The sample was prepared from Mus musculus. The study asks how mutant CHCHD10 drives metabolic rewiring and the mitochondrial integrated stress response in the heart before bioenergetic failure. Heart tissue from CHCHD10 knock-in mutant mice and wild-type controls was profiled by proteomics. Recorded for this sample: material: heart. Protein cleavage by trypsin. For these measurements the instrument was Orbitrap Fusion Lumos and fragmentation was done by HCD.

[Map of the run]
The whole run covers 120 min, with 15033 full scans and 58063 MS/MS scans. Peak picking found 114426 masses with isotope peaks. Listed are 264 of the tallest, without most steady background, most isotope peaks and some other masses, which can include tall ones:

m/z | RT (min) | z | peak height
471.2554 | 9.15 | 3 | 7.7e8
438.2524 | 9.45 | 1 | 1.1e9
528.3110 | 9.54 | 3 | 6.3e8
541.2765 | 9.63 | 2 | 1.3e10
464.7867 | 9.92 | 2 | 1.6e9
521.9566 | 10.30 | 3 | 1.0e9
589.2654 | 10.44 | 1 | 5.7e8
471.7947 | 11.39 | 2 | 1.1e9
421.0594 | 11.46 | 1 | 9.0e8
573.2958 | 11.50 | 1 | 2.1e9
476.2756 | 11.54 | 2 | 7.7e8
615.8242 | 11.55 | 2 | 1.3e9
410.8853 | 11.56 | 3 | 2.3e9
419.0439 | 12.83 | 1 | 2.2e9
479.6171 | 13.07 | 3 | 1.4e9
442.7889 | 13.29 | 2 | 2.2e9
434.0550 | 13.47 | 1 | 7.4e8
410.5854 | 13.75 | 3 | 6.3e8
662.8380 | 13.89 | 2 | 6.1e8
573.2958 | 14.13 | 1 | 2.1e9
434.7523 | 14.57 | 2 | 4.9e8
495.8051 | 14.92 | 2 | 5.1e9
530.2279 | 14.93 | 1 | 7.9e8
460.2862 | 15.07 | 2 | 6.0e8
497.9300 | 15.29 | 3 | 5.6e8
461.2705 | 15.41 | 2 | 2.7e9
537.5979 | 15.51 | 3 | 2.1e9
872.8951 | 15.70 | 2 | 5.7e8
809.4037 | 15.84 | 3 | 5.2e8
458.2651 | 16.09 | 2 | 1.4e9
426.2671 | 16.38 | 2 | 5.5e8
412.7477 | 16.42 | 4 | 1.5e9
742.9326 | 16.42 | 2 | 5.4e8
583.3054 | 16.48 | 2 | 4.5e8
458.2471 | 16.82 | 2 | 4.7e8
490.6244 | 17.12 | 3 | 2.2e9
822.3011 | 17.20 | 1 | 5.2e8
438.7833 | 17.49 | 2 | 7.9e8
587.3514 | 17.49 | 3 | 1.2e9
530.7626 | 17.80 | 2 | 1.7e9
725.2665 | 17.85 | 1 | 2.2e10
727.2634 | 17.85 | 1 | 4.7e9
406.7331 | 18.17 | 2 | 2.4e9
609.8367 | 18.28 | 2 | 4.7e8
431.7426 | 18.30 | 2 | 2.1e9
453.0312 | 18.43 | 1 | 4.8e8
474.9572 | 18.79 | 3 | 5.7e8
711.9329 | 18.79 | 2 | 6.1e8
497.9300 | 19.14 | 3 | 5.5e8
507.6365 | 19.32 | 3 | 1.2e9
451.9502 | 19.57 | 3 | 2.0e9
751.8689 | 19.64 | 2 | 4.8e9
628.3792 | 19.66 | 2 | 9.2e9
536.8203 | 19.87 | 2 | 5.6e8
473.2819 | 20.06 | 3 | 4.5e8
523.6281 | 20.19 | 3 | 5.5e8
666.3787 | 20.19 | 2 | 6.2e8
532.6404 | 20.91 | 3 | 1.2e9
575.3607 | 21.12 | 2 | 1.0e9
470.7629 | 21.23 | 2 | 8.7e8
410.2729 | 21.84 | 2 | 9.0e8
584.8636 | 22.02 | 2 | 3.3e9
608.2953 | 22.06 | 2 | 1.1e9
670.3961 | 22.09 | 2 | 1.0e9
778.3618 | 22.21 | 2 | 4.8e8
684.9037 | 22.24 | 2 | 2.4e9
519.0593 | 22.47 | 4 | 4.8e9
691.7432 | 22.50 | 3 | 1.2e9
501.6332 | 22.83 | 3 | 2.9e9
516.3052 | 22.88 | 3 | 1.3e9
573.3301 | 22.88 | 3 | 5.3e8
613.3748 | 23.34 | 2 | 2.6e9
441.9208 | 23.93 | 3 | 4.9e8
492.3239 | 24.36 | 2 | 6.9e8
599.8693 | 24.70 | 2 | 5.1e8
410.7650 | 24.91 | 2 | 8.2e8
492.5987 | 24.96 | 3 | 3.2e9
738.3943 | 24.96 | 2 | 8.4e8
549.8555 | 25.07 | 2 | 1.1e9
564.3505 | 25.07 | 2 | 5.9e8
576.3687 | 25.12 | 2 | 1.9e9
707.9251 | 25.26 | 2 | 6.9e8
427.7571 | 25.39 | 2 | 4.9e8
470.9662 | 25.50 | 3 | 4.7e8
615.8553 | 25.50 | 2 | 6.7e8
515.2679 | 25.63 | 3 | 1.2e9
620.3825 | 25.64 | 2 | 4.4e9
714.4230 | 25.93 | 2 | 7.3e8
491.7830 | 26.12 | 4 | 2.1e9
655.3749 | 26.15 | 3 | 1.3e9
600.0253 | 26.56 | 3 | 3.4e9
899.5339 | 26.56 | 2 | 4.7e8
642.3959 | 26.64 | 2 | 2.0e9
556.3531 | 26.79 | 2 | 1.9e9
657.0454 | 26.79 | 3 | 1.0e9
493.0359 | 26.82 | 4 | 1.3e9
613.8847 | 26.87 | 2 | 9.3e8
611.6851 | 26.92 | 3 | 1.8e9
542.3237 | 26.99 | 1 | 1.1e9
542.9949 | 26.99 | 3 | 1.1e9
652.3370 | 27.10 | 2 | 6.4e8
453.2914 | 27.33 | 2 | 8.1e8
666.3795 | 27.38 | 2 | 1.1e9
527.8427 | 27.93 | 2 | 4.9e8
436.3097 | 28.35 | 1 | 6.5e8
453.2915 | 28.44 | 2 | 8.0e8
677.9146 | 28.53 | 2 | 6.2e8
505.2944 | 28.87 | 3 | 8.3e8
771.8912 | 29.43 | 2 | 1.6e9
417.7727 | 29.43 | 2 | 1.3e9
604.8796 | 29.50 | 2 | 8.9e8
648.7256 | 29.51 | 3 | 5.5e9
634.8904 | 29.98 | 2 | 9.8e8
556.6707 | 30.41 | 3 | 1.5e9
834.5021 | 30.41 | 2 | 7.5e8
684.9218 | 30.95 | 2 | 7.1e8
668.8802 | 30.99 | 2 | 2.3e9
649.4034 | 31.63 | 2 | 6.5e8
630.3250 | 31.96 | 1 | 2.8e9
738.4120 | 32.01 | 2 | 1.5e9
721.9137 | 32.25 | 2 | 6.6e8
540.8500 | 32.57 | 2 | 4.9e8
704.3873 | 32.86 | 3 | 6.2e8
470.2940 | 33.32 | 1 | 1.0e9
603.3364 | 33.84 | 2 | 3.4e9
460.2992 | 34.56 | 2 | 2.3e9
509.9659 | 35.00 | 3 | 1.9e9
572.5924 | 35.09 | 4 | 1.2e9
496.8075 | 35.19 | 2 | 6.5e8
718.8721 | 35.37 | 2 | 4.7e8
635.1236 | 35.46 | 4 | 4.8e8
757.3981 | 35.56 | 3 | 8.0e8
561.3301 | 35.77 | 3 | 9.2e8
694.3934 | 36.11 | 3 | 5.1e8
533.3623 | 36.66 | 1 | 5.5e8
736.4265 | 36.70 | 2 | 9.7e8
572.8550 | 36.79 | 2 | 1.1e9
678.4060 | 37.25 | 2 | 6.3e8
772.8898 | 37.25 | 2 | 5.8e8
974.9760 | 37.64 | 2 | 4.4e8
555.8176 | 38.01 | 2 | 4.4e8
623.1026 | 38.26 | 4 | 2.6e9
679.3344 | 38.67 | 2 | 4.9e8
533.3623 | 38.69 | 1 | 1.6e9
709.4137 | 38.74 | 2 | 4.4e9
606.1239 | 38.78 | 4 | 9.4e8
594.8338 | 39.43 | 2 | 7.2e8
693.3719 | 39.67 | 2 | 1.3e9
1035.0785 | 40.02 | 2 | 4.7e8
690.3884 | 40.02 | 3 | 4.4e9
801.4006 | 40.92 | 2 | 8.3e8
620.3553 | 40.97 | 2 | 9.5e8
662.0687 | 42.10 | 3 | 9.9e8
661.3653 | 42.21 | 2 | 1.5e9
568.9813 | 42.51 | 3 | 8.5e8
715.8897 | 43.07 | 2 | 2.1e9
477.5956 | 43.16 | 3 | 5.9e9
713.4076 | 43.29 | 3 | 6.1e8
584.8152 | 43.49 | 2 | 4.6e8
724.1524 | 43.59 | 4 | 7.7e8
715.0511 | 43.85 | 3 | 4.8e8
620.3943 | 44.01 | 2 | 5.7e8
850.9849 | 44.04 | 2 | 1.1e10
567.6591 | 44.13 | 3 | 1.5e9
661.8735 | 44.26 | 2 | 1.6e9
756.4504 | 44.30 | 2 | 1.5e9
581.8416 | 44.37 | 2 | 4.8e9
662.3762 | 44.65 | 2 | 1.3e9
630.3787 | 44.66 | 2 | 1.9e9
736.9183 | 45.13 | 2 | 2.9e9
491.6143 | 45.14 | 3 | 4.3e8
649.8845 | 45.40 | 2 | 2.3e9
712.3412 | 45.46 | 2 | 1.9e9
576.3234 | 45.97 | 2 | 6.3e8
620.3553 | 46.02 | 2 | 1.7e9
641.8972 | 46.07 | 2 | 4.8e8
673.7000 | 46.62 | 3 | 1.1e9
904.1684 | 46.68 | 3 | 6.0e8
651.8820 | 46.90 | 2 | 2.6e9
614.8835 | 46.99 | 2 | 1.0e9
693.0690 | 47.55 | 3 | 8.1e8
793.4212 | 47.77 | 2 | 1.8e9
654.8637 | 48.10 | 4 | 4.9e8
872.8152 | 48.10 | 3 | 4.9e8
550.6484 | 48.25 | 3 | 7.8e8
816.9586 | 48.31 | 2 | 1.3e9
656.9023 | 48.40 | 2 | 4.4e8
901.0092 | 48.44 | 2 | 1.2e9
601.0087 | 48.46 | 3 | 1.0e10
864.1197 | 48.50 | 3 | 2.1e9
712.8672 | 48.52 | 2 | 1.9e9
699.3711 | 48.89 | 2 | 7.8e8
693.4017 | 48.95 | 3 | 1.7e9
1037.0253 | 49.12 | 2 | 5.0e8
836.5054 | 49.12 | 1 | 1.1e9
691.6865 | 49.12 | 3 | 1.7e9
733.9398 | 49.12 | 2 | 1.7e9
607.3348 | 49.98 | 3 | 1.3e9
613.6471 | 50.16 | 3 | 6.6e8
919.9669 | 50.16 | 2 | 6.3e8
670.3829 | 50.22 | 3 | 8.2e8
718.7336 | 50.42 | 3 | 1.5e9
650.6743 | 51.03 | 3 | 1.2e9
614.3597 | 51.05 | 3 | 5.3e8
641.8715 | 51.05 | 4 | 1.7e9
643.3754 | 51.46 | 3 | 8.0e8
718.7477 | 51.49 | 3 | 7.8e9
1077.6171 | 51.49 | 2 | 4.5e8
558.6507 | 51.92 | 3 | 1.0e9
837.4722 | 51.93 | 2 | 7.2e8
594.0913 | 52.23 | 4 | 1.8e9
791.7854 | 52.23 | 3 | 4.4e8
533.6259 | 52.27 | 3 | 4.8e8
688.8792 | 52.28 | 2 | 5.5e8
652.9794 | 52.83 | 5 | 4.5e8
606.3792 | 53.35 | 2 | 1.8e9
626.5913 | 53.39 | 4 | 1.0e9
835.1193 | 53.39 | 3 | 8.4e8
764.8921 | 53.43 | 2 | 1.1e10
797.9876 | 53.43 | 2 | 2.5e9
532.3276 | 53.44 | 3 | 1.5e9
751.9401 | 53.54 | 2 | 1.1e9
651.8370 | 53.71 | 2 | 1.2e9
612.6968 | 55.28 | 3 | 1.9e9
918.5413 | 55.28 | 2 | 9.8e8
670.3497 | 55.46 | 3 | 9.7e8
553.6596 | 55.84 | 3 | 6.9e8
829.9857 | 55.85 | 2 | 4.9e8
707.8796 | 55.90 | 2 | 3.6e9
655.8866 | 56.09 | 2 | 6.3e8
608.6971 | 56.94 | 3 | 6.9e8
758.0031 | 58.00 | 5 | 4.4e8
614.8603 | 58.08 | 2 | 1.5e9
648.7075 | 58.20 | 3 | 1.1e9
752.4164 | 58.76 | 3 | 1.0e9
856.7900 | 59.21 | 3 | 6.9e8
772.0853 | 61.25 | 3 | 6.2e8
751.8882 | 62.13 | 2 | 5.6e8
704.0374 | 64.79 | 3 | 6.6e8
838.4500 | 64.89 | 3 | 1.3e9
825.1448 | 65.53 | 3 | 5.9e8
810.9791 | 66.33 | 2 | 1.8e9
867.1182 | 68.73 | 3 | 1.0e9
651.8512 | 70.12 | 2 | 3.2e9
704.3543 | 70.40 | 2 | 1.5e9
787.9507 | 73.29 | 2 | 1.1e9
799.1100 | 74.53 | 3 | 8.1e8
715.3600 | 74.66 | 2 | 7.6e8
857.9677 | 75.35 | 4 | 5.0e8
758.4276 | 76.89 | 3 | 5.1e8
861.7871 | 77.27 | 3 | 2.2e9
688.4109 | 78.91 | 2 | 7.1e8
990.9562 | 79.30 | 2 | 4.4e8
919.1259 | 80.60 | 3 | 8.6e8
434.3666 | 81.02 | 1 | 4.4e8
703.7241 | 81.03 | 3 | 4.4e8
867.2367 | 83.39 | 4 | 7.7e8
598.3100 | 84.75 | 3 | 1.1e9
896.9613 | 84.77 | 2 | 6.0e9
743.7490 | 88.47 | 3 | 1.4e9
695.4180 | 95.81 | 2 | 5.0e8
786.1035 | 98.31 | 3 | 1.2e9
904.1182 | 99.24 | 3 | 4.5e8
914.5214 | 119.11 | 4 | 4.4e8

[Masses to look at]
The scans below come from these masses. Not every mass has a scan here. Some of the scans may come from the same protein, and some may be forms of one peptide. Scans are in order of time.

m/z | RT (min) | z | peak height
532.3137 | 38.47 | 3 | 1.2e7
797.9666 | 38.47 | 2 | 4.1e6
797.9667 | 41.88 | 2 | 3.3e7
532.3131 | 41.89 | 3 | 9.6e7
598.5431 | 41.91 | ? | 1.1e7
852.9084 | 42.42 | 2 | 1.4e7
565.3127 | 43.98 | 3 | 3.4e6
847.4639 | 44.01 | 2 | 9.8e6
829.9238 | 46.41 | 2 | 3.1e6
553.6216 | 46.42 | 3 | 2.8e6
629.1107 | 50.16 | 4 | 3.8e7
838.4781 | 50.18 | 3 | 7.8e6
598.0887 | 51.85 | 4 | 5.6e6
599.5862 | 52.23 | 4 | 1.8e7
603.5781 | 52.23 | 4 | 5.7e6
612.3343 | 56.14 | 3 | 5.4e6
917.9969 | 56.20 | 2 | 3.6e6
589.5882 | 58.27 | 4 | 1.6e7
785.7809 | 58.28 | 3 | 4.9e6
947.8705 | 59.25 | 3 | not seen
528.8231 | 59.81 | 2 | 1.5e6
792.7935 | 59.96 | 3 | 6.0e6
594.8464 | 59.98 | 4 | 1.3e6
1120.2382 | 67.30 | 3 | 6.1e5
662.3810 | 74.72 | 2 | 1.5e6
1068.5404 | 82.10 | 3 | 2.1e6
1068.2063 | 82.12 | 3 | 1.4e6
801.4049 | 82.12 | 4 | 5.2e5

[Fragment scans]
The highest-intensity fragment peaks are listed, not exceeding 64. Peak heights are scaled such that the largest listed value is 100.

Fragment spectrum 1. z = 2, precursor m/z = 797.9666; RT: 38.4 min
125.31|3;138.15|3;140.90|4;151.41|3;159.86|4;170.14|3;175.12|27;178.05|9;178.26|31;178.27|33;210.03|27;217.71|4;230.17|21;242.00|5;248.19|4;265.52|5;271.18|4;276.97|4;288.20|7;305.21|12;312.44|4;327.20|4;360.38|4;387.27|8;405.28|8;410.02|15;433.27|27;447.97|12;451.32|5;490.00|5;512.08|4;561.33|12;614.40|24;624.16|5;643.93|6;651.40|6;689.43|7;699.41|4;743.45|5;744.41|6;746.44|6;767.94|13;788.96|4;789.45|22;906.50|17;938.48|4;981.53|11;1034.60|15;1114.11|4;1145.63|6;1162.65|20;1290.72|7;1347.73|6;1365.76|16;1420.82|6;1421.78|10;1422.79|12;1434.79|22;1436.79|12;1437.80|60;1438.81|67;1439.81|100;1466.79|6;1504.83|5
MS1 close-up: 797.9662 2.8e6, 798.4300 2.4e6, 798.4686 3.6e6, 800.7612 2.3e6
Matches:
- QQK[TMTpro]YEINVLR, 99%
Protein: Troponin T, cardiac muscle (Tnnt2, P50752)
Peak annotations: 175.12 -> y1, 271.18 -> y2-17, 288.20 -> y2, 305.21 -> cleaved tag, 387.27 -> y3, 614.40 -> y5, 689.43 -> b3, 743.45 -> y6, 788.96 -> precursor-18(2+), 789.45 -> precursor-17(2+), 906.50 -> y7, 981.53 -> b5, 1420.82 -> b9

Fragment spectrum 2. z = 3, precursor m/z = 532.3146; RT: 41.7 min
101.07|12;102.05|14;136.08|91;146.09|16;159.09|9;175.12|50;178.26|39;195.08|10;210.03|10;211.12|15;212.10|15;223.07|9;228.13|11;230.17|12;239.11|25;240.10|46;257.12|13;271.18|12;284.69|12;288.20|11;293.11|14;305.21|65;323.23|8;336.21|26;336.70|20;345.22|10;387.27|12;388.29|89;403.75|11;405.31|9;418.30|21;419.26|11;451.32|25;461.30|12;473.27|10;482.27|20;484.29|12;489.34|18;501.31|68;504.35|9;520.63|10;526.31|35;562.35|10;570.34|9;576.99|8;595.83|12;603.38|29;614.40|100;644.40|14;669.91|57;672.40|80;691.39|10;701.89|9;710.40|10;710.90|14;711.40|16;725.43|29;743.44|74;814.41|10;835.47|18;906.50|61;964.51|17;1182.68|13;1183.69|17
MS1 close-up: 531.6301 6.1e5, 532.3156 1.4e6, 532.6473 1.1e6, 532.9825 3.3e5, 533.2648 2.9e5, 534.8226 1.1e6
Same neutral mass as scan 1, at another charge, but 3 min later. Shared peaks include that scan's y1, y2, y3, y5, y6 and y7.
Matches:
- QQK[TMTpro]YEINVLR, 99%
Protein: Troponin T, cardiac muscle (Tnnt2, P50752)
Peak annotations: 101.07 -> a1, 102.05 -> E immonium, 136.08 -> Y immonium, 175.12 -> y1, 228.13 -> internal IN, 239.11 -> b2-18, 240.10 -> b2-17, 257.12 -> b2, 271.18 -> y2-17, 288.20 -> y2, 293.11 -> internal YE, 305.21 -> cleaved tag, 336.21 -> b3-18(2+), 336.70 -> b3-17(2+), 345.22 -> b3(2+), 387.27 -> y3, 482.27 -> b5-18(2+), 484.29 -> y4-17, 501.31 -> y4, 526.31 -> precursor-18(3+), 595.83 -> b7-18(2+), 614.40 -> y5, 669.91 -> y8(2+), 672.40 -> b3-17, 725.43 -> y6-18, 743.44 -> y6, 835.47 -> b4-17, 906.50 -> y7, 964.51 -> b5-17

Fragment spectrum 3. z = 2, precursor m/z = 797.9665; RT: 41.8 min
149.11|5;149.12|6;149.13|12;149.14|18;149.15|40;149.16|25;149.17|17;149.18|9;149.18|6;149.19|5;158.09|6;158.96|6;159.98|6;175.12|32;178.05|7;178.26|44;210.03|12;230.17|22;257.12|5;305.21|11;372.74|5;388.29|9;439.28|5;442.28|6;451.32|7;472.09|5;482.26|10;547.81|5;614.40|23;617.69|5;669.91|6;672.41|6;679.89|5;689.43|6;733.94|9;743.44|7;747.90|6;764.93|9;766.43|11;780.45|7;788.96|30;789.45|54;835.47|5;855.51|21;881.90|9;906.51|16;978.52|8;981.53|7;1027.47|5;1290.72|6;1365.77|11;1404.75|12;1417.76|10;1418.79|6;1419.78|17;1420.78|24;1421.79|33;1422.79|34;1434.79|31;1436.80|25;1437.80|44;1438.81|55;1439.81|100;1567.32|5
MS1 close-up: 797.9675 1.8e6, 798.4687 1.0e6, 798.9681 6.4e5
The same precursor as scan 1, but 3 min later. The peaks in common include scan 1's b3, b5, y1, y5, y6 and y7.
Matches:
- QQK[TMTpro]YEINVLR, 99%
Protein: Troponin T, cardiac muscle (Tnnt2, P50752)
Peak annotations: 158.09 -> y1-17, 175.12 -> y1, 257.12 -> b2, 305.21 -> cleaved tag, 482.26 -> b5-18(2+), 547.81 -> b6(2+), 614.40 -> y5, 669.91 -> y8(2+), 689.43 -> b3, 733.94 -> y9(2+), 743.44 -> y6, 788.96 -> precursor-18(2+), 789.45 -> precursor-17(2+), 835.47 -> b4-17, 906.51 -> y7, 981.53 -> b5

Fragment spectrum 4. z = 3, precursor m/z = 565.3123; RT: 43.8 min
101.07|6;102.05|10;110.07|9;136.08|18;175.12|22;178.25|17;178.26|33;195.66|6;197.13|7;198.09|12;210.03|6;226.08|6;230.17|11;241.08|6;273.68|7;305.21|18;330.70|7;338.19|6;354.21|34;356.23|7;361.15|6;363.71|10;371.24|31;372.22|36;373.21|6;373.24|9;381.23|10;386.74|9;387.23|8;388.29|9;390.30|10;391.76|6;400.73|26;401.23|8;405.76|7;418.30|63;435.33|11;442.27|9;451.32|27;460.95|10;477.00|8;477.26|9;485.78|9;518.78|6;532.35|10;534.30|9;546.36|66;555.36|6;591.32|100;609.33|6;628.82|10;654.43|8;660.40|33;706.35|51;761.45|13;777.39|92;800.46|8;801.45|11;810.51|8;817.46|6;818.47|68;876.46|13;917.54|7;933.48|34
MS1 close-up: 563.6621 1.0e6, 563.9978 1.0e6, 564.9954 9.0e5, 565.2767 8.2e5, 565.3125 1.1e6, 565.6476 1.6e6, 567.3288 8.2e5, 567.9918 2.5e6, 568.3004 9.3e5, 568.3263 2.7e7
Matches:
- [TMTpro]-LQNTGVADGYPVR, 99%
Protein: Palladin (Palld, Q9ET54)
Peak annotations: 101.07 -> Q immonium, 136.08 -> Y immonium, 175.12 -> y1, 197.13 -> internal PV, 305.21 -> cleaved tag, 354.21 -> y3-17, 371.24 -> y3, 390.30 -> a1, 418.30 -> b1, 534.30 -> y4, 546.36 -> b2, 591.32 -> y5, 660.40 -> b3, 706.35 -> y6, 761.45 -> b4, 777.39 -> y7, 800.46 -> b5-18, 801.45 -> b5-17, 818.47 -> b5, 876.46 -> y8, 917.54 -> b6, 933.48 -> y9

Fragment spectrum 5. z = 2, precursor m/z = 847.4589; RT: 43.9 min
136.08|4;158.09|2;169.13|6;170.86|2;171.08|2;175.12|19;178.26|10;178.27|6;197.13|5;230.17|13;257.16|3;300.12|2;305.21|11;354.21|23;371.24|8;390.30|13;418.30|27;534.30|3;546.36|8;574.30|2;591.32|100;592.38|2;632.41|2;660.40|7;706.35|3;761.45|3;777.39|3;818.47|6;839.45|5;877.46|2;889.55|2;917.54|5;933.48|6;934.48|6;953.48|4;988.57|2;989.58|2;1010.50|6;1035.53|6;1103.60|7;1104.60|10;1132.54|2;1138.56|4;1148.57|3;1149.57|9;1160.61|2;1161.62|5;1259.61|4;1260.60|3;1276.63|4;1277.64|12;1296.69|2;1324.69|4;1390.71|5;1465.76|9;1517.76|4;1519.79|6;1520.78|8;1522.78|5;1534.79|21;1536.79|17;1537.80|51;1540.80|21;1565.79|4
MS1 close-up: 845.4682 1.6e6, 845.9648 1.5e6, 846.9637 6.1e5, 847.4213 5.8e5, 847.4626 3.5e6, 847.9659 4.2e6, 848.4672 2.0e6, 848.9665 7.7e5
The same neutral mass as scan 4, in a different charge state and at about the same time. Shared peaks include scan 4's b6, y1, y3, y4, y5, y6, y7 and y9.
Matches:
- [TMTpro]-LQNTGVADGYPVR, 90%
Protein: Palladin (Palld, Q9ET54)
Peak annotations: 136.08 -> Y immonium, 158.09 -> y1-17, 169.13 -> internal PV-28, 175.12 -> y1, 197.13 -> internal PV, 257.16 -> y2-17, 305.21 -> cleaved tag, 354.21 -> y3-17, 371.24 -> y3, 390.30 -> a1, 418.30 -> b1, 534.30 -> y4, 546.36 -> b2, 574.30 -> y5-17, 591.32 -> y5, 632.41 -> a3, 660.40 -> b3, 706.35 -> y6, 761.45 -> b4, 777.39 -> y7, 818.47 -> b5, 889.55 -> a6, 917.54 -> b6, 933.48 -> y9, 934.48 -> y9 13C, 988.57 -> b7, 989.58 -> b7 13C, 1103.60 -> b8, 1104.60 -> b8 13C, 1148.57 -> y11, 1160.61 -> b9, 1259.61 -> y12-17, 1276.63 -> y12

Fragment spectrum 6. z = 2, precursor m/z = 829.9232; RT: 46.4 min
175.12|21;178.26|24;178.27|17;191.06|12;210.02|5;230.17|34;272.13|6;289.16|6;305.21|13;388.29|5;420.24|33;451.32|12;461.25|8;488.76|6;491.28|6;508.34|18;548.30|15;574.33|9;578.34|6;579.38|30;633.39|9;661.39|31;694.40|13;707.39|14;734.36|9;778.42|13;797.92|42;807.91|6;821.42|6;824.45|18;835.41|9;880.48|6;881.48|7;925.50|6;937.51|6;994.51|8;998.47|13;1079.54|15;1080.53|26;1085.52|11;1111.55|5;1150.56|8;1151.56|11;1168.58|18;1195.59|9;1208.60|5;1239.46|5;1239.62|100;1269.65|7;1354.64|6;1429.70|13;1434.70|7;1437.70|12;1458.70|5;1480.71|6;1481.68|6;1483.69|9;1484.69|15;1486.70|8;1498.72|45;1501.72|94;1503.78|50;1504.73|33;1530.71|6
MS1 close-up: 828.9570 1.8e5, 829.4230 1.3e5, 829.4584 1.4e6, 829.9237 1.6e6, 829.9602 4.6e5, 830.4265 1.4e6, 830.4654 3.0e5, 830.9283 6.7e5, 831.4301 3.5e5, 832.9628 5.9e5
Matches:
- [TMTpro]-DAGIYTC[Carbamidomethyl]IATNR, 90%
Protein: Palladin (Palld, Q9ET54)
Peak annotations: 175.12 -> y1, 272.13 -> y2-17, 289.16 -> y2, 305.21 -> cleaved tag, 420.24 -> b1, 461.25 -> y4, 491.28 -> b2, 548.30 -> b3, 574.33 -> y5, 633.39 -> a4, 661.39 -> b4, 734.36 -> y6, 821.42 -> precursor-17(2+), 824.45 -> b5, 835.41 -> y7, 925.50 -> b6, 998.47 -> y8, 1085.52 -> b7, 1111.55 -> y9, 1150.56 -> y10-18, 1151.56 -> y10-17, 1168.58 -> y10, 1239.62 -> y11, 1269.65 -> b9

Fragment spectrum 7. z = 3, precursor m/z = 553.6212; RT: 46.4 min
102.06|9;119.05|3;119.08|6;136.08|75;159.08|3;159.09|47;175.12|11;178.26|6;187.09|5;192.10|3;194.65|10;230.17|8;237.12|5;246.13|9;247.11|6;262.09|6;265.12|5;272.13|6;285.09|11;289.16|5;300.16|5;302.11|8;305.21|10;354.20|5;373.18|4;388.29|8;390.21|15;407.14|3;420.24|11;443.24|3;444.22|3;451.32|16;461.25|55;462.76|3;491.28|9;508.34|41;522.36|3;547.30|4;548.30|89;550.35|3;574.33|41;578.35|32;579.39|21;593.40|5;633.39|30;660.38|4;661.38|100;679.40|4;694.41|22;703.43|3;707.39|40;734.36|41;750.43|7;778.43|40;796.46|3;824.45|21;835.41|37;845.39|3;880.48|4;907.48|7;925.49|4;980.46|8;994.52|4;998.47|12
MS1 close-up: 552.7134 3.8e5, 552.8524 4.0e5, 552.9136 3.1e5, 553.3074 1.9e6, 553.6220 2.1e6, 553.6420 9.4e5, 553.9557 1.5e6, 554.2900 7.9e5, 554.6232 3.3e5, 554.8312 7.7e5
Same neutral mass as scan 6, at another charge and at about the same time. Recurring here: scan 6's b6, y1, y2, y4, y5, y6, y7 and y8.
Matches:
- [TMTpro]-DAGIYTC[Carbamidomethyl]IATNR, 99%
Protein: Palladin (Palld, Q9ET54)
Peak annotations: 136.08 -> Y immonium, 175.12 -> y1, 237.12 -> internal YT-28, 247.11 -> internal YT-18, 262.09 -> internal TC[Carbamidomethyl], 265.12 -> internal YT, 272.13 -> y2-17, 289.16 -> y2, 305.21 -> cleaved tag, 373.18 -> y3-17, 390.21 -> y3, 420.24 -> b1, 443.24 -> y4-18, 444.22 -> y4-17, 461.25 -> y4, 491.28 -> b2, 548.30 -> b3, 574.33 -> y5, 633.39 -> a4, 661.38 -> b4, 734.36 -> y6, 796.46 -> a5, 824.45 -> b5, 835.41 -> y7, 907.48 -> b6-18, 925.49 -> b6, 980.46 -> y8-18, 998.47 -> y8

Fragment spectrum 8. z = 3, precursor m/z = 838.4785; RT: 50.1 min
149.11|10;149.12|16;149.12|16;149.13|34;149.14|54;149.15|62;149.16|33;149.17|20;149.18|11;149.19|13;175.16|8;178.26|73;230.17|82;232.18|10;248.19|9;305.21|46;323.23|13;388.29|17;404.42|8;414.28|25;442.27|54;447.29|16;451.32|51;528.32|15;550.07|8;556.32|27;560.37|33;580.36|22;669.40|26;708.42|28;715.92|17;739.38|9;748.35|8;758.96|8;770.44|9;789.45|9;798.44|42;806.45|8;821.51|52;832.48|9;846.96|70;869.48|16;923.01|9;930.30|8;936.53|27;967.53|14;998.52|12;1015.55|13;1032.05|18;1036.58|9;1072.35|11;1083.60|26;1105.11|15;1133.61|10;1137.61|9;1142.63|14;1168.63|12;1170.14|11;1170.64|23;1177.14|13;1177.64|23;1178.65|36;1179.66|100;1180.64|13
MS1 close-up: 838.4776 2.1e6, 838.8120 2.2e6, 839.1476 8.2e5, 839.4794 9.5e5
Matches:
- [TMTpro]-HNLEAEK[TMTpro]FDLQEK[TMTpro], 99%
Protein: Troponin T, cardiac muscle (Tnnt2, P50752)
Peak annotations: 305.21 -> cleaved tag, 414.28 -> a1, 442.27 -> b1, 451.32 -> y1, 528.32 -> a2, 556.32 -> b2, 580.36 -> y2, 669.40 -> b3, 708.42 -> y3, 715.92 -> b7(2+), 770.44 -> a4, 789.45 -> b8(2+), 798.44 -> b4, 821.51 -> y4, 832.48 -> precursor-18(3+), 846.96 -> b9(2+), 869.48 -> b5, 923.01 -> y10(2+), 936.53 -> y5, 967.53 -> b11(2+), 998.52 -> b6, 1032.05 -> b12(2+), 1036.58 -> y12(2+), 1083.60 -> y6

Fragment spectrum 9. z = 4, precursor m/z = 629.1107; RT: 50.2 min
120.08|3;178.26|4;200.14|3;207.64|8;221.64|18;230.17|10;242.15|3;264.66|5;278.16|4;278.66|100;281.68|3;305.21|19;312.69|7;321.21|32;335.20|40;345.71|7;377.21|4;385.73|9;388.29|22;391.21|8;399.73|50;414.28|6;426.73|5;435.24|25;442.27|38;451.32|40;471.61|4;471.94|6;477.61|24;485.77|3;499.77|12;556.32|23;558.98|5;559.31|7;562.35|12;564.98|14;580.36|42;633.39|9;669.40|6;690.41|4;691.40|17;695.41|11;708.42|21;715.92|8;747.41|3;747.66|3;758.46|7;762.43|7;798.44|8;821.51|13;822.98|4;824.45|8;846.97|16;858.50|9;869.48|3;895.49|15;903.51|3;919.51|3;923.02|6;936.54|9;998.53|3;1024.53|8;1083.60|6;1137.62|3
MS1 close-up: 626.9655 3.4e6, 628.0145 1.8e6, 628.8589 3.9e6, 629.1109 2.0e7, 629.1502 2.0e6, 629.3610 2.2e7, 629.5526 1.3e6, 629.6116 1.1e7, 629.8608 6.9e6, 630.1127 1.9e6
Same neutral mass as scan 8, at another charge and at about the same time. Shared peaks include scan 8's b9(2+), y1, y2, y3, y4, y5, y6 and y10(2+).
Matches:
- [TMTpro]-HNLEAEK[TMTpro]FDLQEK[TMTpro], 99%
Protein: Troponin T, cardiac muscle (Tnnt2, P50752)
Peak annotations: 120.08 -> F immonium, 221.64 -> b1(2+), 242.15 -> internal LQ, 278.66 -> b2(2+), 281.68 -> y2-18(2+), 305.21 -> cleaved tag, 335.20 -> b3(2+), 345.71 -> y3-18(2+), 391.21 -> b4-17(2+), 399.73 -> b4(2+), 414.28 -> a1, 426.73 -> b5-17(2+), 435.24 -> b5(2+), 442.27 -> b1, 451.32 -> y1, 477.61 -> b7(3+), 499.77 -> b6(2+), 556.32 -> b2, 562.35 -> y2-18, 564.98 -> b9(3+), 580.36 -> y2, 633.39 -> internal AEK[TMTpro], 669.40 -> b3, 690.41 -> y3-18, 691.40 -> y12(3+), 695.41 -> internal K[TMTpro]FD, 708.42 -> y3, 715.92 -> b7(2+), 758.46 -> y7(2+), 762.43 -> internal EAEK[TMTpro], 798.44 -> b4, 821.51 -> y4, 822.98 -> y8(2+), 824.45 -> internal EK[TMTpro]FD, 846.97 -> b9(2+), 858.50 -> y9(2+), 869.48 -> b5, 903.51 -> b10(2+), 919.51 -> y5-17, 923.02 -> y10(2+), 936.54 -> y5, 998.53 -> b6, 1083.60 -> y6

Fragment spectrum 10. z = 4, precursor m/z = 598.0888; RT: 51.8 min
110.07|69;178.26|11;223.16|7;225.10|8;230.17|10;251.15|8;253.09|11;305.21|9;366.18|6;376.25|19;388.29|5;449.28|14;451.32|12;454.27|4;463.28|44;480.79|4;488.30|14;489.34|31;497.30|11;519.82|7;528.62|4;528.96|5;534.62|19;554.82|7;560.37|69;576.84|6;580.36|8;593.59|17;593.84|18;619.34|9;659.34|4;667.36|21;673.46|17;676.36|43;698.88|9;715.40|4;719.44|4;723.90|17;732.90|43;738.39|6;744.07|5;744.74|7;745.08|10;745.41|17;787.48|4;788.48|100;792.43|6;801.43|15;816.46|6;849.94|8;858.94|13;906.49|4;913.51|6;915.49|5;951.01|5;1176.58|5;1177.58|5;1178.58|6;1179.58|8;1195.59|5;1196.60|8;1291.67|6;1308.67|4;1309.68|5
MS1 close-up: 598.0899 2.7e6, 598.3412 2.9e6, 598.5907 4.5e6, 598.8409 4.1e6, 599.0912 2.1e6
Matches: not identified

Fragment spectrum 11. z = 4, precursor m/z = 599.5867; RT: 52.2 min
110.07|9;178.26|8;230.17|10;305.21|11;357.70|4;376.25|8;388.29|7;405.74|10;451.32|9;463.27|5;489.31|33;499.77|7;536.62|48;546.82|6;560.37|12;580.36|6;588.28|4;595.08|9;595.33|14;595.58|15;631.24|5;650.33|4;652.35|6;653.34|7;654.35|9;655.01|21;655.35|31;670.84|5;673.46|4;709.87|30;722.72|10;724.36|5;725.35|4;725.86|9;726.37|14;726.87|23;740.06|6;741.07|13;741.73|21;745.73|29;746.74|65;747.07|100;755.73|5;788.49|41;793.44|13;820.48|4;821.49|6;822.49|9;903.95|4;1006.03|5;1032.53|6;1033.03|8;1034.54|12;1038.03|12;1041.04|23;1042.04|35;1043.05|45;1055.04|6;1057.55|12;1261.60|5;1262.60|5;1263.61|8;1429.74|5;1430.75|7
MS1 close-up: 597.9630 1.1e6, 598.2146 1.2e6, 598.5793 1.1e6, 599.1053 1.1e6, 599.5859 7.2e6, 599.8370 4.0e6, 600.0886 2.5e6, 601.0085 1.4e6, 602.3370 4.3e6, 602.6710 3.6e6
Matches: unidentified

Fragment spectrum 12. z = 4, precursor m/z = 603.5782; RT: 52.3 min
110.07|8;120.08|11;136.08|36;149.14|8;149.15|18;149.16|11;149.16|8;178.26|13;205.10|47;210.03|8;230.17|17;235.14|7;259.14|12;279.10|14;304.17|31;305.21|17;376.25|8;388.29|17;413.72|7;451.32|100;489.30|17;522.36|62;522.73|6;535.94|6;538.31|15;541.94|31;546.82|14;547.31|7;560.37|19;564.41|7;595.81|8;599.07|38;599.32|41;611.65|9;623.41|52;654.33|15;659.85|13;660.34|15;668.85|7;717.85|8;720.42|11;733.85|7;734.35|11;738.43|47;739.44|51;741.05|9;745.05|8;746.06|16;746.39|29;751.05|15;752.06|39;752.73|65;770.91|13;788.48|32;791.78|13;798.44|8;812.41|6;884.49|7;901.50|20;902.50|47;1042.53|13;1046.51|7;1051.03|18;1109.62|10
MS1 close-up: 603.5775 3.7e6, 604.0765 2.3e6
Matches:
- [TMTpro]-ALAIDHLNEDQLREK[TMTpro] with a calcium ion in place of two protons (+37.947 Da) (unlocalised), 40%
- something unlisted, 60%
Protein: Troponin T, cardiac muscle (Tnnt2, P50752), if the peptide is right
Peak annotations: 110.07 -> H immonium, 305.21 -> cleaved tag, 376.25 -> b1, 451.32 -> y1, 489.30 -> y5(2+), 538.31 -> y6-17(2+), 541.94 -> y10(3+), 546.82 -> y6(2+), 560.37 -> b3, 599.07 -> precursor-18(4+), 599.32 -> precursor-17(4+), 654.33 -> b14(3+), 660.34 -> b9(2+), 717.85 -> b10(2+), 788.48 -> b5, 812.41 -> y10(2+)

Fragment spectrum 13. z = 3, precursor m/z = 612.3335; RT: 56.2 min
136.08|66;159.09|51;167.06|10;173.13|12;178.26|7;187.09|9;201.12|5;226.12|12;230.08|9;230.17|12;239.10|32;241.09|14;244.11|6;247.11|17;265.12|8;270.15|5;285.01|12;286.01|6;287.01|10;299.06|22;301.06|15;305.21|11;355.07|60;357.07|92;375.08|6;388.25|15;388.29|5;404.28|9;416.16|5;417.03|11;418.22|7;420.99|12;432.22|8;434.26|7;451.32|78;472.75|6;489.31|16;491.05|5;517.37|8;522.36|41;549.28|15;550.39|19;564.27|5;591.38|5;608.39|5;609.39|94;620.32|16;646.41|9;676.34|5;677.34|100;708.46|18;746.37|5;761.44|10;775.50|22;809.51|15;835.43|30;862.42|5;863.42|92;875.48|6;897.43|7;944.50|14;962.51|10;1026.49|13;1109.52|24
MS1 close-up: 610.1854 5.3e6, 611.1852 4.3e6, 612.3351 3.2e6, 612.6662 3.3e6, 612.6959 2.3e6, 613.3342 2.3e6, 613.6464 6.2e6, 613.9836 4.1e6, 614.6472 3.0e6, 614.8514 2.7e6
Matches:
- [TMTpro]-EDAGWYTVSAK[TMTpro], 99%
Protein: Palladin (Palld, Q9ET54)
Peak annotations: 136.08 -> Y immonium, 159.09 -> W immonium, 173.13 -> internal TV-28, 201.12 -> internal TV, 244.11 -> internal GW, 247.11 -> internal YT-18, 265.12 -> internal YT, 305.21 -> cleaved tag, 434.26 -> b1, 451.32 -> y1, 522.36 -> y2, 549.28 -> b2, 591.38 -> y3-18, 609.39 -> y3, 620.32 -> b3, 677.34 -> b4, 708.46 -> y4, 809.51 -> y5, 835.43 -> a5, 863.42 -> b5, 1026.49 -> b6, 1109.52 -> b7-18
Another precursor seems to contribute: [TMTpro]-VLEDNSVPQVK[TMTpro] [z=3] - 517.37 -> b2, 550.39 -> y2, 646.41 -> b3, 761.44 -> b4, 775.50 -> y4, 875.48 -> b5, 962.51 -> b6

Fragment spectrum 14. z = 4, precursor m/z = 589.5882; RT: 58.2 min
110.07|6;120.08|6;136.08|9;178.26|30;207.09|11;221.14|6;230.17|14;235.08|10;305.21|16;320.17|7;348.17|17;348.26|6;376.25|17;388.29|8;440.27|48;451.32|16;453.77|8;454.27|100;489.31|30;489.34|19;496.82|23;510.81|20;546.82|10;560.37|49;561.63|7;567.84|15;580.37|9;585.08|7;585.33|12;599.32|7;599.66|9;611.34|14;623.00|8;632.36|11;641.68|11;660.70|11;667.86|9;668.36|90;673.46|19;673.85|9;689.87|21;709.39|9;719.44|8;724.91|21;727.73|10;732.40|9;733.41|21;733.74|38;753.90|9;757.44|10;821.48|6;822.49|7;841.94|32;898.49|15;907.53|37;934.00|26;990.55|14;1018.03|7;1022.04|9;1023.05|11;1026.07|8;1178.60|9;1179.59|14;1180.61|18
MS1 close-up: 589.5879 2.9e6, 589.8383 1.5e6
Matches:
- [TMTpro]-ALAID[Dehydrated]HLNEDQLREK[TMTpro], 90%
Protein: Troponin T, cardiac muscle (Tnnt2, P50752)
Peak annotations: 110.07 -> H immonium, 207.09 -> internal D[Dehydrated]H-28, 235.08 -> internal D[Dehydrated]H, 305.21 -> cleaved tag, 348.17 -> internal ID[Dehydrated]H, 348.26 -> a1, 376.25 -> b1, 451.32 -> y1, 454.27 -> b6(2+), 489.31 -> y5(2+), 489.34 -> b2, 510.81 -> b7(2+), 546.82 -> y6(2+), 560.37 -> b3, 561.63 -> y11(3+), 567.84 -> b8(2+), 580.37 -> y2, 585.08 -> precursor-18(4+), 585.33 -> precursor-17(4+), 599.32 -> y12(3+), 599.66 -> y12(3+) 13C, 611.34 -> y7(2+), 623.00 -> y13(3+), 632.36 -> b9(2+), 660.70 -> y14(3+), 668.36 -> y8(2+), 673.46 -> b4, 689.87 -> b10(2+), 719.44 -> y3-17, 724.91 -> y9(2+), 753.90 -> b11(2+), 841.94 -> y11(2+), 898.49 -> y12(2+), 907.53 -> b6, 934.00 -> y13(2+), 990.55 -> y14(2+)

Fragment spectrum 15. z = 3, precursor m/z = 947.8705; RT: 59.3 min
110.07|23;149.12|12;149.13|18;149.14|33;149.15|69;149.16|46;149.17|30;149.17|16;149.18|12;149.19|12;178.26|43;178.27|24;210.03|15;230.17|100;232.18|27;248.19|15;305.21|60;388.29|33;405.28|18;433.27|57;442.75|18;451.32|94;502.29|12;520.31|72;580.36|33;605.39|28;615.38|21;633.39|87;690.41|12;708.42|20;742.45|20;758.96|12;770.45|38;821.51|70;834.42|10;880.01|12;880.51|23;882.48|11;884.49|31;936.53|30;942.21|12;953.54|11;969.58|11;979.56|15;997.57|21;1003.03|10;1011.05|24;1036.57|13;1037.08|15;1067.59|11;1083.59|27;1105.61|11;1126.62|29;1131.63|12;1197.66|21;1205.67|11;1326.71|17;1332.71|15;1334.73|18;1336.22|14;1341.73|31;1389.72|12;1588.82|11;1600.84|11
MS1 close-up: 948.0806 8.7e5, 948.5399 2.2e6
Relative to scan 9, this peptide measures about 328.18 Da heavier. Recurring here: scan 9's y1, y2, y3, y4, y5 and y6. Moved by the same mass, divided by the ion's charge: that scan's b1 to 770.45 (b4 here), b2 to 884.49 (b5 here), b2(2+) to 442.75 (b5(2+) here), b3 to 997.57 (b6 here), b4 to 1126.62 (b7 here).
Matches:
- [TMTpro]-QSIHNLEAEK[TMTpro]FDLQEK[TMTpro], 99%
Protein: Troponin T, cardiac muscle (Tnnt2, P50752)
Peak annotations: 110.07 -> H immonium, 305.21 -> cleaved tag, 405.28 -> a1, 433.27 -> b1, 442.75 -> b5(2+), 451.32 -> y1, 502.29 -> b2-18, 520.31 -> b2, 580.36 -> y2, 605.39 -> a3, 615.38 -> b3-18, 633.39 -> b3, 690.41 -> y3-18, 708.42 -> y3, 742.45 -> a4, 770.45 -> b4, 821.51 -> y4, 880.01 -> b10(2+), 880.51 -> b10(2+) 13C, 884.49 -> b5, 936.53 -> y5, 942.21 -> precursor-17(3+), 953.54 -> b11(2+), 969.58 -> a6, 979.56 -> y11(2+), 997.57 -> b6, 1011.05 -> b12(2+), 1036.57 -> y12(2+), 1067.59 -> b13(2+), 1083.59 -> y6, 1126.62 -> b7, 1131.63 -> b14(2+), 1197.66 -> b8, 1326.71 -> b9

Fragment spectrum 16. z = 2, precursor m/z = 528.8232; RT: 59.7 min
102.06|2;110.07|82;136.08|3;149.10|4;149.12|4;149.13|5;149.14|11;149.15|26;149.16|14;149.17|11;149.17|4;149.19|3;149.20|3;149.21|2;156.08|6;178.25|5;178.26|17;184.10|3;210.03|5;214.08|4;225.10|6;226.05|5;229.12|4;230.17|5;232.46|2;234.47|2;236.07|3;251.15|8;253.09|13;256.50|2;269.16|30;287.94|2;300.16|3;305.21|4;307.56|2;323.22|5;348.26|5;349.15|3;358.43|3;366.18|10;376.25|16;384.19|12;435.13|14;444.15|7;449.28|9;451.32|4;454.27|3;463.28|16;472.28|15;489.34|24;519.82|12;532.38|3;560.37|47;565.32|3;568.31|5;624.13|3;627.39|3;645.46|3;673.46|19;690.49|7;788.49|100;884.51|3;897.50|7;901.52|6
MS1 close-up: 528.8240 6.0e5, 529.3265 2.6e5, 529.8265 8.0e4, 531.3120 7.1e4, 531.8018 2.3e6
Against scan 14, the neutral mass is about 1298.69 Da lighter. Shared peaks include scan 14's b1, b2, b3 and b4.
Matches:
- [TMTpro]-ALAIDHL, 98%
Protein: Troponin T, cardiac muscle (Tnnt2, P50752) (or a close relative)
Peak annotations: 110.07 -> H immonium, 225.10 -> internal DH-28, 229.12 -> internal ID, 251.15 -> y2-18, 253.09 -> internal DH, 269.16 -> y2, 300.16 -> internal AID, 305.21 -> cleaved tag, 348.26 -> a1, 366.18 -> y3-18, 376.25 -> b1, 384.19 -> y3, 454.27 -> b6-18(2+), 463.28 -> b6(2+), 489.34 -> b2, 519.82 -> precursor-18(2+), 532.38 -> a3, 560.37 -> b3, 568.31 -> y5, 645.46 -> a4, 673.46 -> b4, 788.49 -> b5

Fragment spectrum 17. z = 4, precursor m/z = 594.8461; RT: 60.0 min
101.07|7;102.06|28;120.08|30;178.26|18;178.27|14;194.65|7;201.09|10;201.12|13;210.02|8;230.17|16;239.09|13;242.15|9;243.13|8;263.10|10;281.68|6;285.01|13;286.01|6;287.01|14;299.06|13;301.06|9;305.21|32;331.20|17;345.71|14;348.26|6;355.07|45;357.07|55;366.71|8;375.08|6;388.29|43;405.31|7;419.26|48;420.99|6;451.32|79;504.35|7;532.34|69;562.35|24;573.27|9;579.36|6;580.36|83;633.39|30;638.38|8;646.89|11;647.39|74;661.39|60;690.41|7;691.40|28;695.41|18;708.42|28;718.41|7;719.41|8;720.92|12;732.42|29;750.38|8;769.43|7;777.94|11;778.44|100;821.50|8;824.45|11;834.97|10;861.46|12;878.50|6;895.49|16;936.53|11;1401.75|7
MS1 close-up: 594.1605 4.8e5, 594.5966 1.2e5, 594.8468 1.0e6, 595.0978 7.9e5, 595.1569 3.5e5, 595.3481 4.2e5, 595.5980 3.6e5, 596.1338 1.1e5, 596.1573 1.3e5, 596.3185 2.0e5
Compared with scan 8, the neutral mass is about 137.06 Da lighter. Recurring here: that scan's y1, y2, y3, y4 and y5. Shifted by that mass: scan 8's b2 to 419.26 (b1 here), b3 to 532.34 (b2 here), b4 to 661.39 (b3 here), b5 to 732.42 (b4 here), b6 to 861.46 (b5 here).
Matches:
- [TMTpro]-NLEAEK[TMTpro]FDLQEK[TMTpro], 99%
Protein: Troponin T, cardiac muscle (Tnnt2, P50752)
Peak annotations: 101.07 -> Q immonium, 102.06 -> E immonium, 120.08 -> F immonium, 201.09 -> internal EA, 242.15 -> internal LQ, 243.13 -> internal LE, 263.10 -> internal FD, 281.68 -> y2-18(2+), 305.21 -> cleaved tag, 345.71 -> y3-18(2+), 419.26 -> b1, 451.32 -> y1, 504.35 -> a2, 532.34 -> b2, 562.35 -> y2-18, 580.36 -> y2, 633.39 -> a3, 638.38 -> b6-18(2+), 647.39 -> b6(2+), 661.39 -> b3, 690.41 -> y3-18, 691.40 -> y3-17, 695.41 -> internal K[TMTpro]FD, 708.42 -> y3, 720.92 -> b7(2+), 732.42 -> b4, 769.43 -> b8-18(2+), 778.44 -> b8(2+), 821.50 -> y4, 824.45 -> internal EK[TMTpro]FD, 834.97 -> b9(2+), 861.46 -> b5, 936.53 -> y5

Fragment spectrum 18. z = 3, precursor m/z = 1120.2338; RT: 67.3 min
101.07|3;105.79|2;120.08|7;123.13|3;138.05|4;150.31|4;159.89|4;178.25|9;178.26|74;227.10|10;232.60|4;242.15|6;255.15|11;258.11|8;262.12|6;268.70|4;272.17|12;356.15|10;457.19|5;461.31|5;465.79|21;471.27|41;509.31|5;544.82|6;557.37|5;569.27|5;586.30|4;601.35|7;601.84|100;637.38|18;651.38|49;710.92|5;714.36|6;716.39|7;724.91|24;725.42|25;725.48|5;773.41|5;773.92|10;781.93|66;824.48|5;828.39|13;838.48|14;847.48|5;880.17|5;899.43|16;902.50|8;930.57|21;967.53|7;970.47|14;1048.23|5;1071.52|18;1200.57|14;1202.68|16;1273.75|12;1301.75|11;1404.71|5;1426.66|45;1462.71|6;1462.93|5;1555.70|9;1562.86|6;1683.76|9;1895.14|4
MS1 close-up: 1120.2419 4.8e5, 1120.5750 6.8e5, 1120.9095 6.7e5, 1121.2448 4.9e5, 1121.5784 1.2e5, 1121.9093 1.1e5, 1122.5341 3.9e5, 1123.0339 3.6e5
Matches:
- [TMTpro]-RLLGADSANVFNIQEPEETAANQDAGAPR, 99%
Protein: Palladin (Palld, Q9ET54)
Peak annotations: 101.07 -> Q immonium, 120.08 -> F immonium, 227.10 -> internal EP, 242.15 -> internal IQ, 255.15 -> y2-17, 258.11 -> internal QE, 262.12 -> internal FN, 272.17 -> y2, 356.15 -> internal EPE, 457.19 -> internal PEET, 461.31 -> b1, 465.79 -> b6(2+), 471.27 -> y5, 509.31 -> b7(2+), 544.82 -> b8(2+), 557.37 -> b2-17, 569.27 -> y6-17, 586.30 -> y6, 601.84 -> b9(2+), 651.38 -> b10(2+), 714.36 -> y7, 716.39 -> b11-17(2+), 724.91 -> b11(2+), 725.42 -> b11(2+) 13C, 781.93 -> b12(2+), 828.39 -> y8, 838.48 -> b13(2+), 899.43 -> y9, 902.50 -> b14(2+), 930.57 -> b6, 970.47 -> y10, 1071.52 -> y11, 1200.57 -> y12, 1202.68 -> b9, 1273.75 -> a10, 1301.75 -> b10, 1426.66 -> y14, 1555.70 -> y15, 1562.86 -> b12, 1683.76 -> y16

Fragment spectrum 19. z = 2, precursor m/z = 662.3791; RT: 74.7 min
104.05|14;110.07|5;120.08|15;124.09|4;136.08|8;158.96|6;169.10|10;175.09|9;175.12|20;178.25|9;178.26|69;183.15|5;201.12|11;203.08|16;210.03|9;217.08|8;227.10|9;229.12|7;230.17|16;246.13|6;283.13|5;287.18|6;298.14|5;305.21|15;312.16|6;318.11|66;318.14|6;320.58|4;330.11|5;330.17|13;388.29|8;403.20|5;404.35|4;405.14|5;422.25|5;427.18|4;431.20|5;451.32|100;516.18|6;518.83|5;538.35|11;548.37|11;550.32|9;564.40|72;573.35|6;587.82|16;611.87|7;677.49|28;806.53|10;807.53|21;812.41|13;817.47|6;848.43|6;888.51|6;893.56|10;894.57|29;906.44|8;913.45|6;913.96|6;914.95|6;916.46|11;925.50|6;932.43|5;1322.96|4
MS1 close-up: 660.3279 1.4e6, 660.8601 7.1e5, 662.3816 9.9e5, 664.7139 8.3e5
Matches:
- MADLSELLK[TMTpro], 99%
Protein: Heme oxygenase 2 (Hmox2, O70252)
Peak annotations: 104.05 -> M immonium, 175.09 -> a2, 203.08 -> b2, 305.21 -> cleaved tag, 312.16 -> internal LSE-18, 318.11 -> b3, 330.17 -> internal LSE, 403.20 -> a4, 431.20 -> b4, 451.32 -> y1, 564.40 -> y2, 677.49 -> y3, 806.53 -> y4, 893.56 -> y5

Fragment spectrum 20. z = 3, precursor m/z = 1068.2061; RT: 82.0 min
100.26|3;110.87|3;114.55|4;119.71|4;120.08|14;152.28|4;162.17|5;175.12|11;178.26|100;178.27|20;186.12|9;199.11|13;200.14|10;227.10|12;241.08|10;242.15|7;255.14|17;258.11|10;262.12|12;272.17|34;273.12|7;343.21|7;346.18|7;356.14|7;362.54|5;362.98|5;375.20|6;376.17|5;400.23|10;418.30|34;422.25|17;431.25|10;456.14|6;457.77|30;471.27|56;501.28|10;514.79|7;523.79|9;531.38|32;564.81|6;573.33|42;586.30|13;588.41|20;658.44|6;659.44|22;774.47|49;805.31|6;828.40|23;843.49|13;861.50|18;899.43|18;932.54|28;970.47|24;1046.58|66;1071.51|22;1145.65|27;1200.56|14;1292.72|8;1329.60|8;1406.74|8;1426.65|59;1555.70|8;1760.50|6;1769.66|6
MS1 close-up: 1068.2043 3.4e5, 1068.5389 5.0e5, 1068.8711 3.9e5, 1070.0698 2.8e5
Relative to scan 18, the neutral mass is about 156.08 Da lighter. The peaks in common include scan 18's y6, y8, y9, y10, y11, y12, y14 and y15. Moved by the same mass: that scan's b9 to 1046.58 (b8 here), b10 to 1145.65 (b9 here).
Matches:
- [TMTpro]-LLGADSANVFNIQEPEETAANQDAGAPR, 99%
Protein: Palladin (Palld, Q9ET54)
Peak annotations: 120.08 -> F immonium, 175.12 -> y1, 199.11 -> internal EP-28, 227.10 -> internal EP, 242.15 -> internal IQ, 255.14 -> y2-17, 258.11 -> internal QE, 262.12 -> internal FN, 272.17 -> y2, 273.12 -> internal SAN, 343.21 -> y3, 356.14 -> internal EPE, 375.20 -> internal FNI, 400.23 -> y4, 418.30 -> b1, 471.27 -> y5, 531.38 -> b2, 586.30 -> y6, 588.41 -> b3, 659.44 -> b4, 774.47 -> b5, 828.40 -> y8, 843.49 -> b6-18, 861.50 -> b6, 899.43 -> y9, 932.54 -> b7, 970.47 -> y10, 1046.58 -> b8, 1071.51 -> y11, 1145.65 -> b9, 1200.56 -> y12, 1292.72 -> b10, 1329.60 -> y13, 1426.65 -> y14, 1555.70 -> y15

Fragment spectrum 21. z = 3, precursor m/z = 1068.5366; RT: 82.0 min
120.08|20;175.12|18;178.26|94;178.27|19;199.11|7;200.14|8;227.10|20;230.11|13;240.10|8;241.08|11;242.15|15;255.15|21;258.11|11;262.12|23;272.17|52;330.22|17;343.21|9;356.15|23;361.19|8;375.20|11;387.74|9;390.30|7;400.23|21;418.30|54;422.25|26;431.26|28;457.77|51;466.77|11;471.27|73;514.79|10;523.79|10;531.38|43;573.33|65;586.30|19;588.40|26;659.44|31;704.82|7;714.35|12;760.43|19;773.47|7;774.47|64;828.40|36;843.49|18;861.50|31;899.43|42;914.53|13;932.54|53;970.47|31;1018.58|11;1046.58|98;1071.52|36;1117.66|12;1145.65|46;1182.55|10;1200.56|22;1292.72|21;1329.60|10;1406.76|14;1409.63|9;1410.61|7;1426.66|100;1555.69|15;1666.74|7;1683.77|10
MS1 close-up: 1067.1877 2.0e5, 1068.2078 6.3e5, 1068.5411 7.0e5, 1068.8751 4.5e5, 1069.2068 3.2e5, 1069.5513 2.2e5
Matches:
- [TMTpro]-LLGADSANVFNIQEPEETAANQDAGAPR at M+1, 98%
Protein: Palladin (Palld, Q9ET54)
Peak annotations: 120.08 -> F immonium, 175.12 -> y1, 199.11 -> internal EP-28, 227.10 -> internal EP, 230.11 -> internal QE-28, 240.10 -> internal QE-18, 242.15 -> internal IQ, 255.15 -> y2-17, 258.11 -> internal QE, 262.12 -> internal FN, 272.17 -> y2, 343.21 -> y3, 356.15 -> internal EPE, 361.19 -> internal NVF, 375.20 -> internal FNI, 390.30 -> a1, 400.23 -> y4, 418.30 -> b1, 471.27 -> y5, 531.38 -> b2, 586.30 -> y6, 588.40 -> b3, 659.44 -> b4, 704.82 -> y14-18(2+), 714.35 -> y7, 774.47 -> b5, 828.40 -> y8, 843.49 -> b6-18, 861.50 -> b6, 899.43 -> y9, 914.53 -> b7-18, 932.54 -> b7, 970.47 -> y10, 1018.58 -> a8, 1046.58 -> b8, 1071.52 -> y11, 1117.66 -> a9, 1145.65 -> b9, 1182.55 -> y12-18, 1200.56 -> y12, 1292.72 -> b10, 1329.60 -> y13, 1406.76 -> b11, 1409.63 -> y14-17, 1426.66 -> y14, 1555.69 -> y15, 1666.74 -> y16-17, 1683.77 -> y16

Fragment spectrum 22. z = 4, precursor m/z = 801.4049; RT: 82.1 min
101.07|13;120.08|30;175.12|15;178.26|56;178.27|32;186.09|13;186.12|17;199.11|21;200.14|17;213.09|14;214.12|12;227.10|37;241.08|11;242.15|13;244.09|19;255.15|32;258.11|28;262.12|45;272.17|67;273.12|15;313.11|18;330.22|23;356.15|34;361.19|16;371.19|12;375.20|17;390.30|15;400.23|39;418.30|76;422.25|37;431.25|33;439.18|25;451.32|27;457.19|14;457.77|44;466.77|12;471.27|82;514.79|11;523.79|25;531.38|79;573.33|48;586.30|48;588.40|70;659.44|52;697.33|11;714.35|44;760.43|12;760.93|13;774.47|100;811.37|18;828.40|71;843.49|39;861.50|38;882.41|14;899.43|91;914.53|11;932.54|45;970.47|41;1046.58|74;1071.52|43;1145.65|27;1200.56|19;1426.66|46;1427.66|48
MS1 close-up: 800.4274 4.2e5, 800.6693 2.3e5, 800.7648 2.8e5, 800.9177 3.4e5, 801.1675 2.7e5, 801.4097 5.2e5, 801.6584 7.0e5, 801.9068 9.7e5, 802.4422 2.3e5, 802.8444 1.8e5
The same neutral mass as scan 20, in a different charge state and at about the same time. Shared peaks include that scan's y5, y6, y8, y9, y10, y11, y12 and y14.
Matches:
- [TMTpro]-LLGADSANVFNIQEPEETAANQDAGAPR, 99%
Protein: Palladin (Palld, Q9ET54)
Peak annotations: 101.07 -> Q immonium, 120.08 -> F immonium, 175.12 -> y1, 186.09 -> internal AN, 186.12 -> internal NV-28, 199.11 -> internal EP-28, 214.12 -> internal NV, 227.10 -> internal EP, 242.15 -> internal IQ, 244.09 -> internal QD, 255.15 -> y2-17, 258.11 -> internal QE, 262.12 -> internal FN, 272.17 -> y2, 273.12 -> internal SAN, 356.15 -> internal EPE, 361.19 -> internal NVF, 371.19 -> internal IQE, 375.20 -> internal FNI, 390.30 -> a1, 400.23 -> y4, 418.30 -> b1, 457.19 -> internal PEET, 471.27 -> y5, 531.38 -> b2, 586.30 -> y6, 588.40 -> b3, 659.44 -> b4, 697.33 -> y7-17, 714.35 -> y7, 774.47 -> b5, 811.37 -> y8-17, 828.40 -> y8, 843.49 -> b6-18, 861.50 -> b6, 882.41 -> y9-17, 899.43 -> y9, 914.53 -> b7-18, 932.54 -> b7, 970.47 -> y10, 1046.58 -> b8, 1071.52 -> y11, 1145.65 -> b9, 1200.56 -> y12, 1426.66 -> y14, 1427.66 -> y14 13C

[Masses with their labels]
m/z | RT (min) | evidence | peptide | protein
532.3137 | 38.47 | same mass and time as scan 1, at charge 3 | QQK[TMTpro]YEINVLR | Tnnt2
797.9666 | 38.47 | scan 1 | QQK[TMTpro]YEINVLR | Tnnt2
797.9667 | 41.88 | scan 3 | QQK[TMTpro]YEINVLR | Tnnt2
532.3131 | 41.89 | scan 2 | QQK[TMTpro]YEINVLR | Tnnt2
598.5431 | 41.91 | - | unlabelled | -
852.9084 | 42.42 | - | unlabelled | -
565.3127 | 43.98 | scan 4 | [TMTpro]-LQNTGVADGYPVR | Palld
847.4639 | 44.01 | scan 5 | [TMTpro]-LQNTGVADGYPVR | Palld
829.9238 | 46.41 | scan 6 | [TMTpro]-DAGIYTC[Carbamidomethyl]IATNR | Palld
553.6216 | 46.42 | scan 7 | [TMTpro]-DAGIYTC[Carbamidomethyl]IATNR | Palld
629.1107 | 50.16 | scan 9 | [TMTpro]-HNLEAEK[TMTpro]FDLQEK[TMTpro] | Tnnt2
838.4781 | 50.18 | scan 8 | [TMTpro]-HNLEAEK[TMTpro]FDLQEK[TMTpro] | Tnnt2
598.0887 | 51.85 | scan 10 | unlabelled | -
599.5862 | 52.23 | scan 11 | unlabelled | -
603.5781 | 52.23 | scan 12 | [TMTpro]-ALAIDHLNEDQLREK[TMTpro] plus a calcium ion in place of two protons (+37.947 Da), site not determined (only a guess) | Tnnt2, if the peptide is right
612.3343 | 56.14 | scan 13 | [TMTpro]-EDAGWYTVSAK[TMTpro] | Palld
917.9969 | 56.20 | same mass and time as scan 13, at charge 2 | [TMTpro]-EDAGWYTVSAK[TMTpro] | Palld
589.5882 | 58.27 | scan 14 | [TMTpro]-ALAID[Dehydrated]HLNEDQLREK[TMTpro] | Tnnt2
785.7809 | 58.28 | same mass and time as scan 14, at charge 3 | [TMTpro]-ALAID[Dehydrated]HLNEDQLREK[TMTpro] | Tnnt2
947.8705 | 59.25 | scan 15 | [TMTpro]-QSIHNLEAEK[TMTpro]FDLQEK[TMTpro] | Tnnt2
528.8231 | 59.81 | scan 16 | [TMTpro]-ALAIDHL | Tnnt2 (or a close relative)
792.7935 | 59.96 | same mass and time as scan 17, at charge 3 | [TMTpro]-NLEAEK[TMTpro]FDLQEK[TMTpro] | Tnnt2
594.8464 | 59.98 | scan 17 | [TMTpro]-NLEAEK[TMTpro]FDLQEK[TMTpro] | Tnnt2
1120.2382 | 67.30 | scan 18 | [TMTpro]-RLLGADSANVFNIQEPEETAANQDAGAPR | Palld
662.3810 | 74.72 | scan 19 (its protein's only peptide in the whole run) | MADLSELLK[TMTpro] | Hmox2 (rests on one peptide)
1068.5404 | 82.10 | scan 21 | [TMTpro]-LLGADSANVFNIQEPEETAANQDAGAPR at M+1 | Palld
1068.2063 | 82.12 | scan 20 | [TMTpro]-LLGADSANVFNIQEPEETAANQDAGAPR | Palld
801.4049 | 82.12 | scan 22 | [TMTpro]-LLGADSANVFNIQEPEETAANQDAGAPR | Palld

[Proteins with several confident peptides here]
- Scans 1, 2, 3, 8, 9, 14, 15, 16 and 17: 6 peptides of Troponin T, cardiac muscle (Tnnt2, P50752). These scans cover residues 231-245, 251-266 and 269-278 of its 301 residues. 1 of the peptides could also come from a close relative. Scan 12 may belong here too.
- Scans 4, 5, 6, 7, 13, 18, 20, 21 and 22: 5 peptides of Palladin (Palld, Q9ET54). These scans cover residues 943-971, 1227-1238, 1265-1277 and 1326-1336 of its 1408 residues.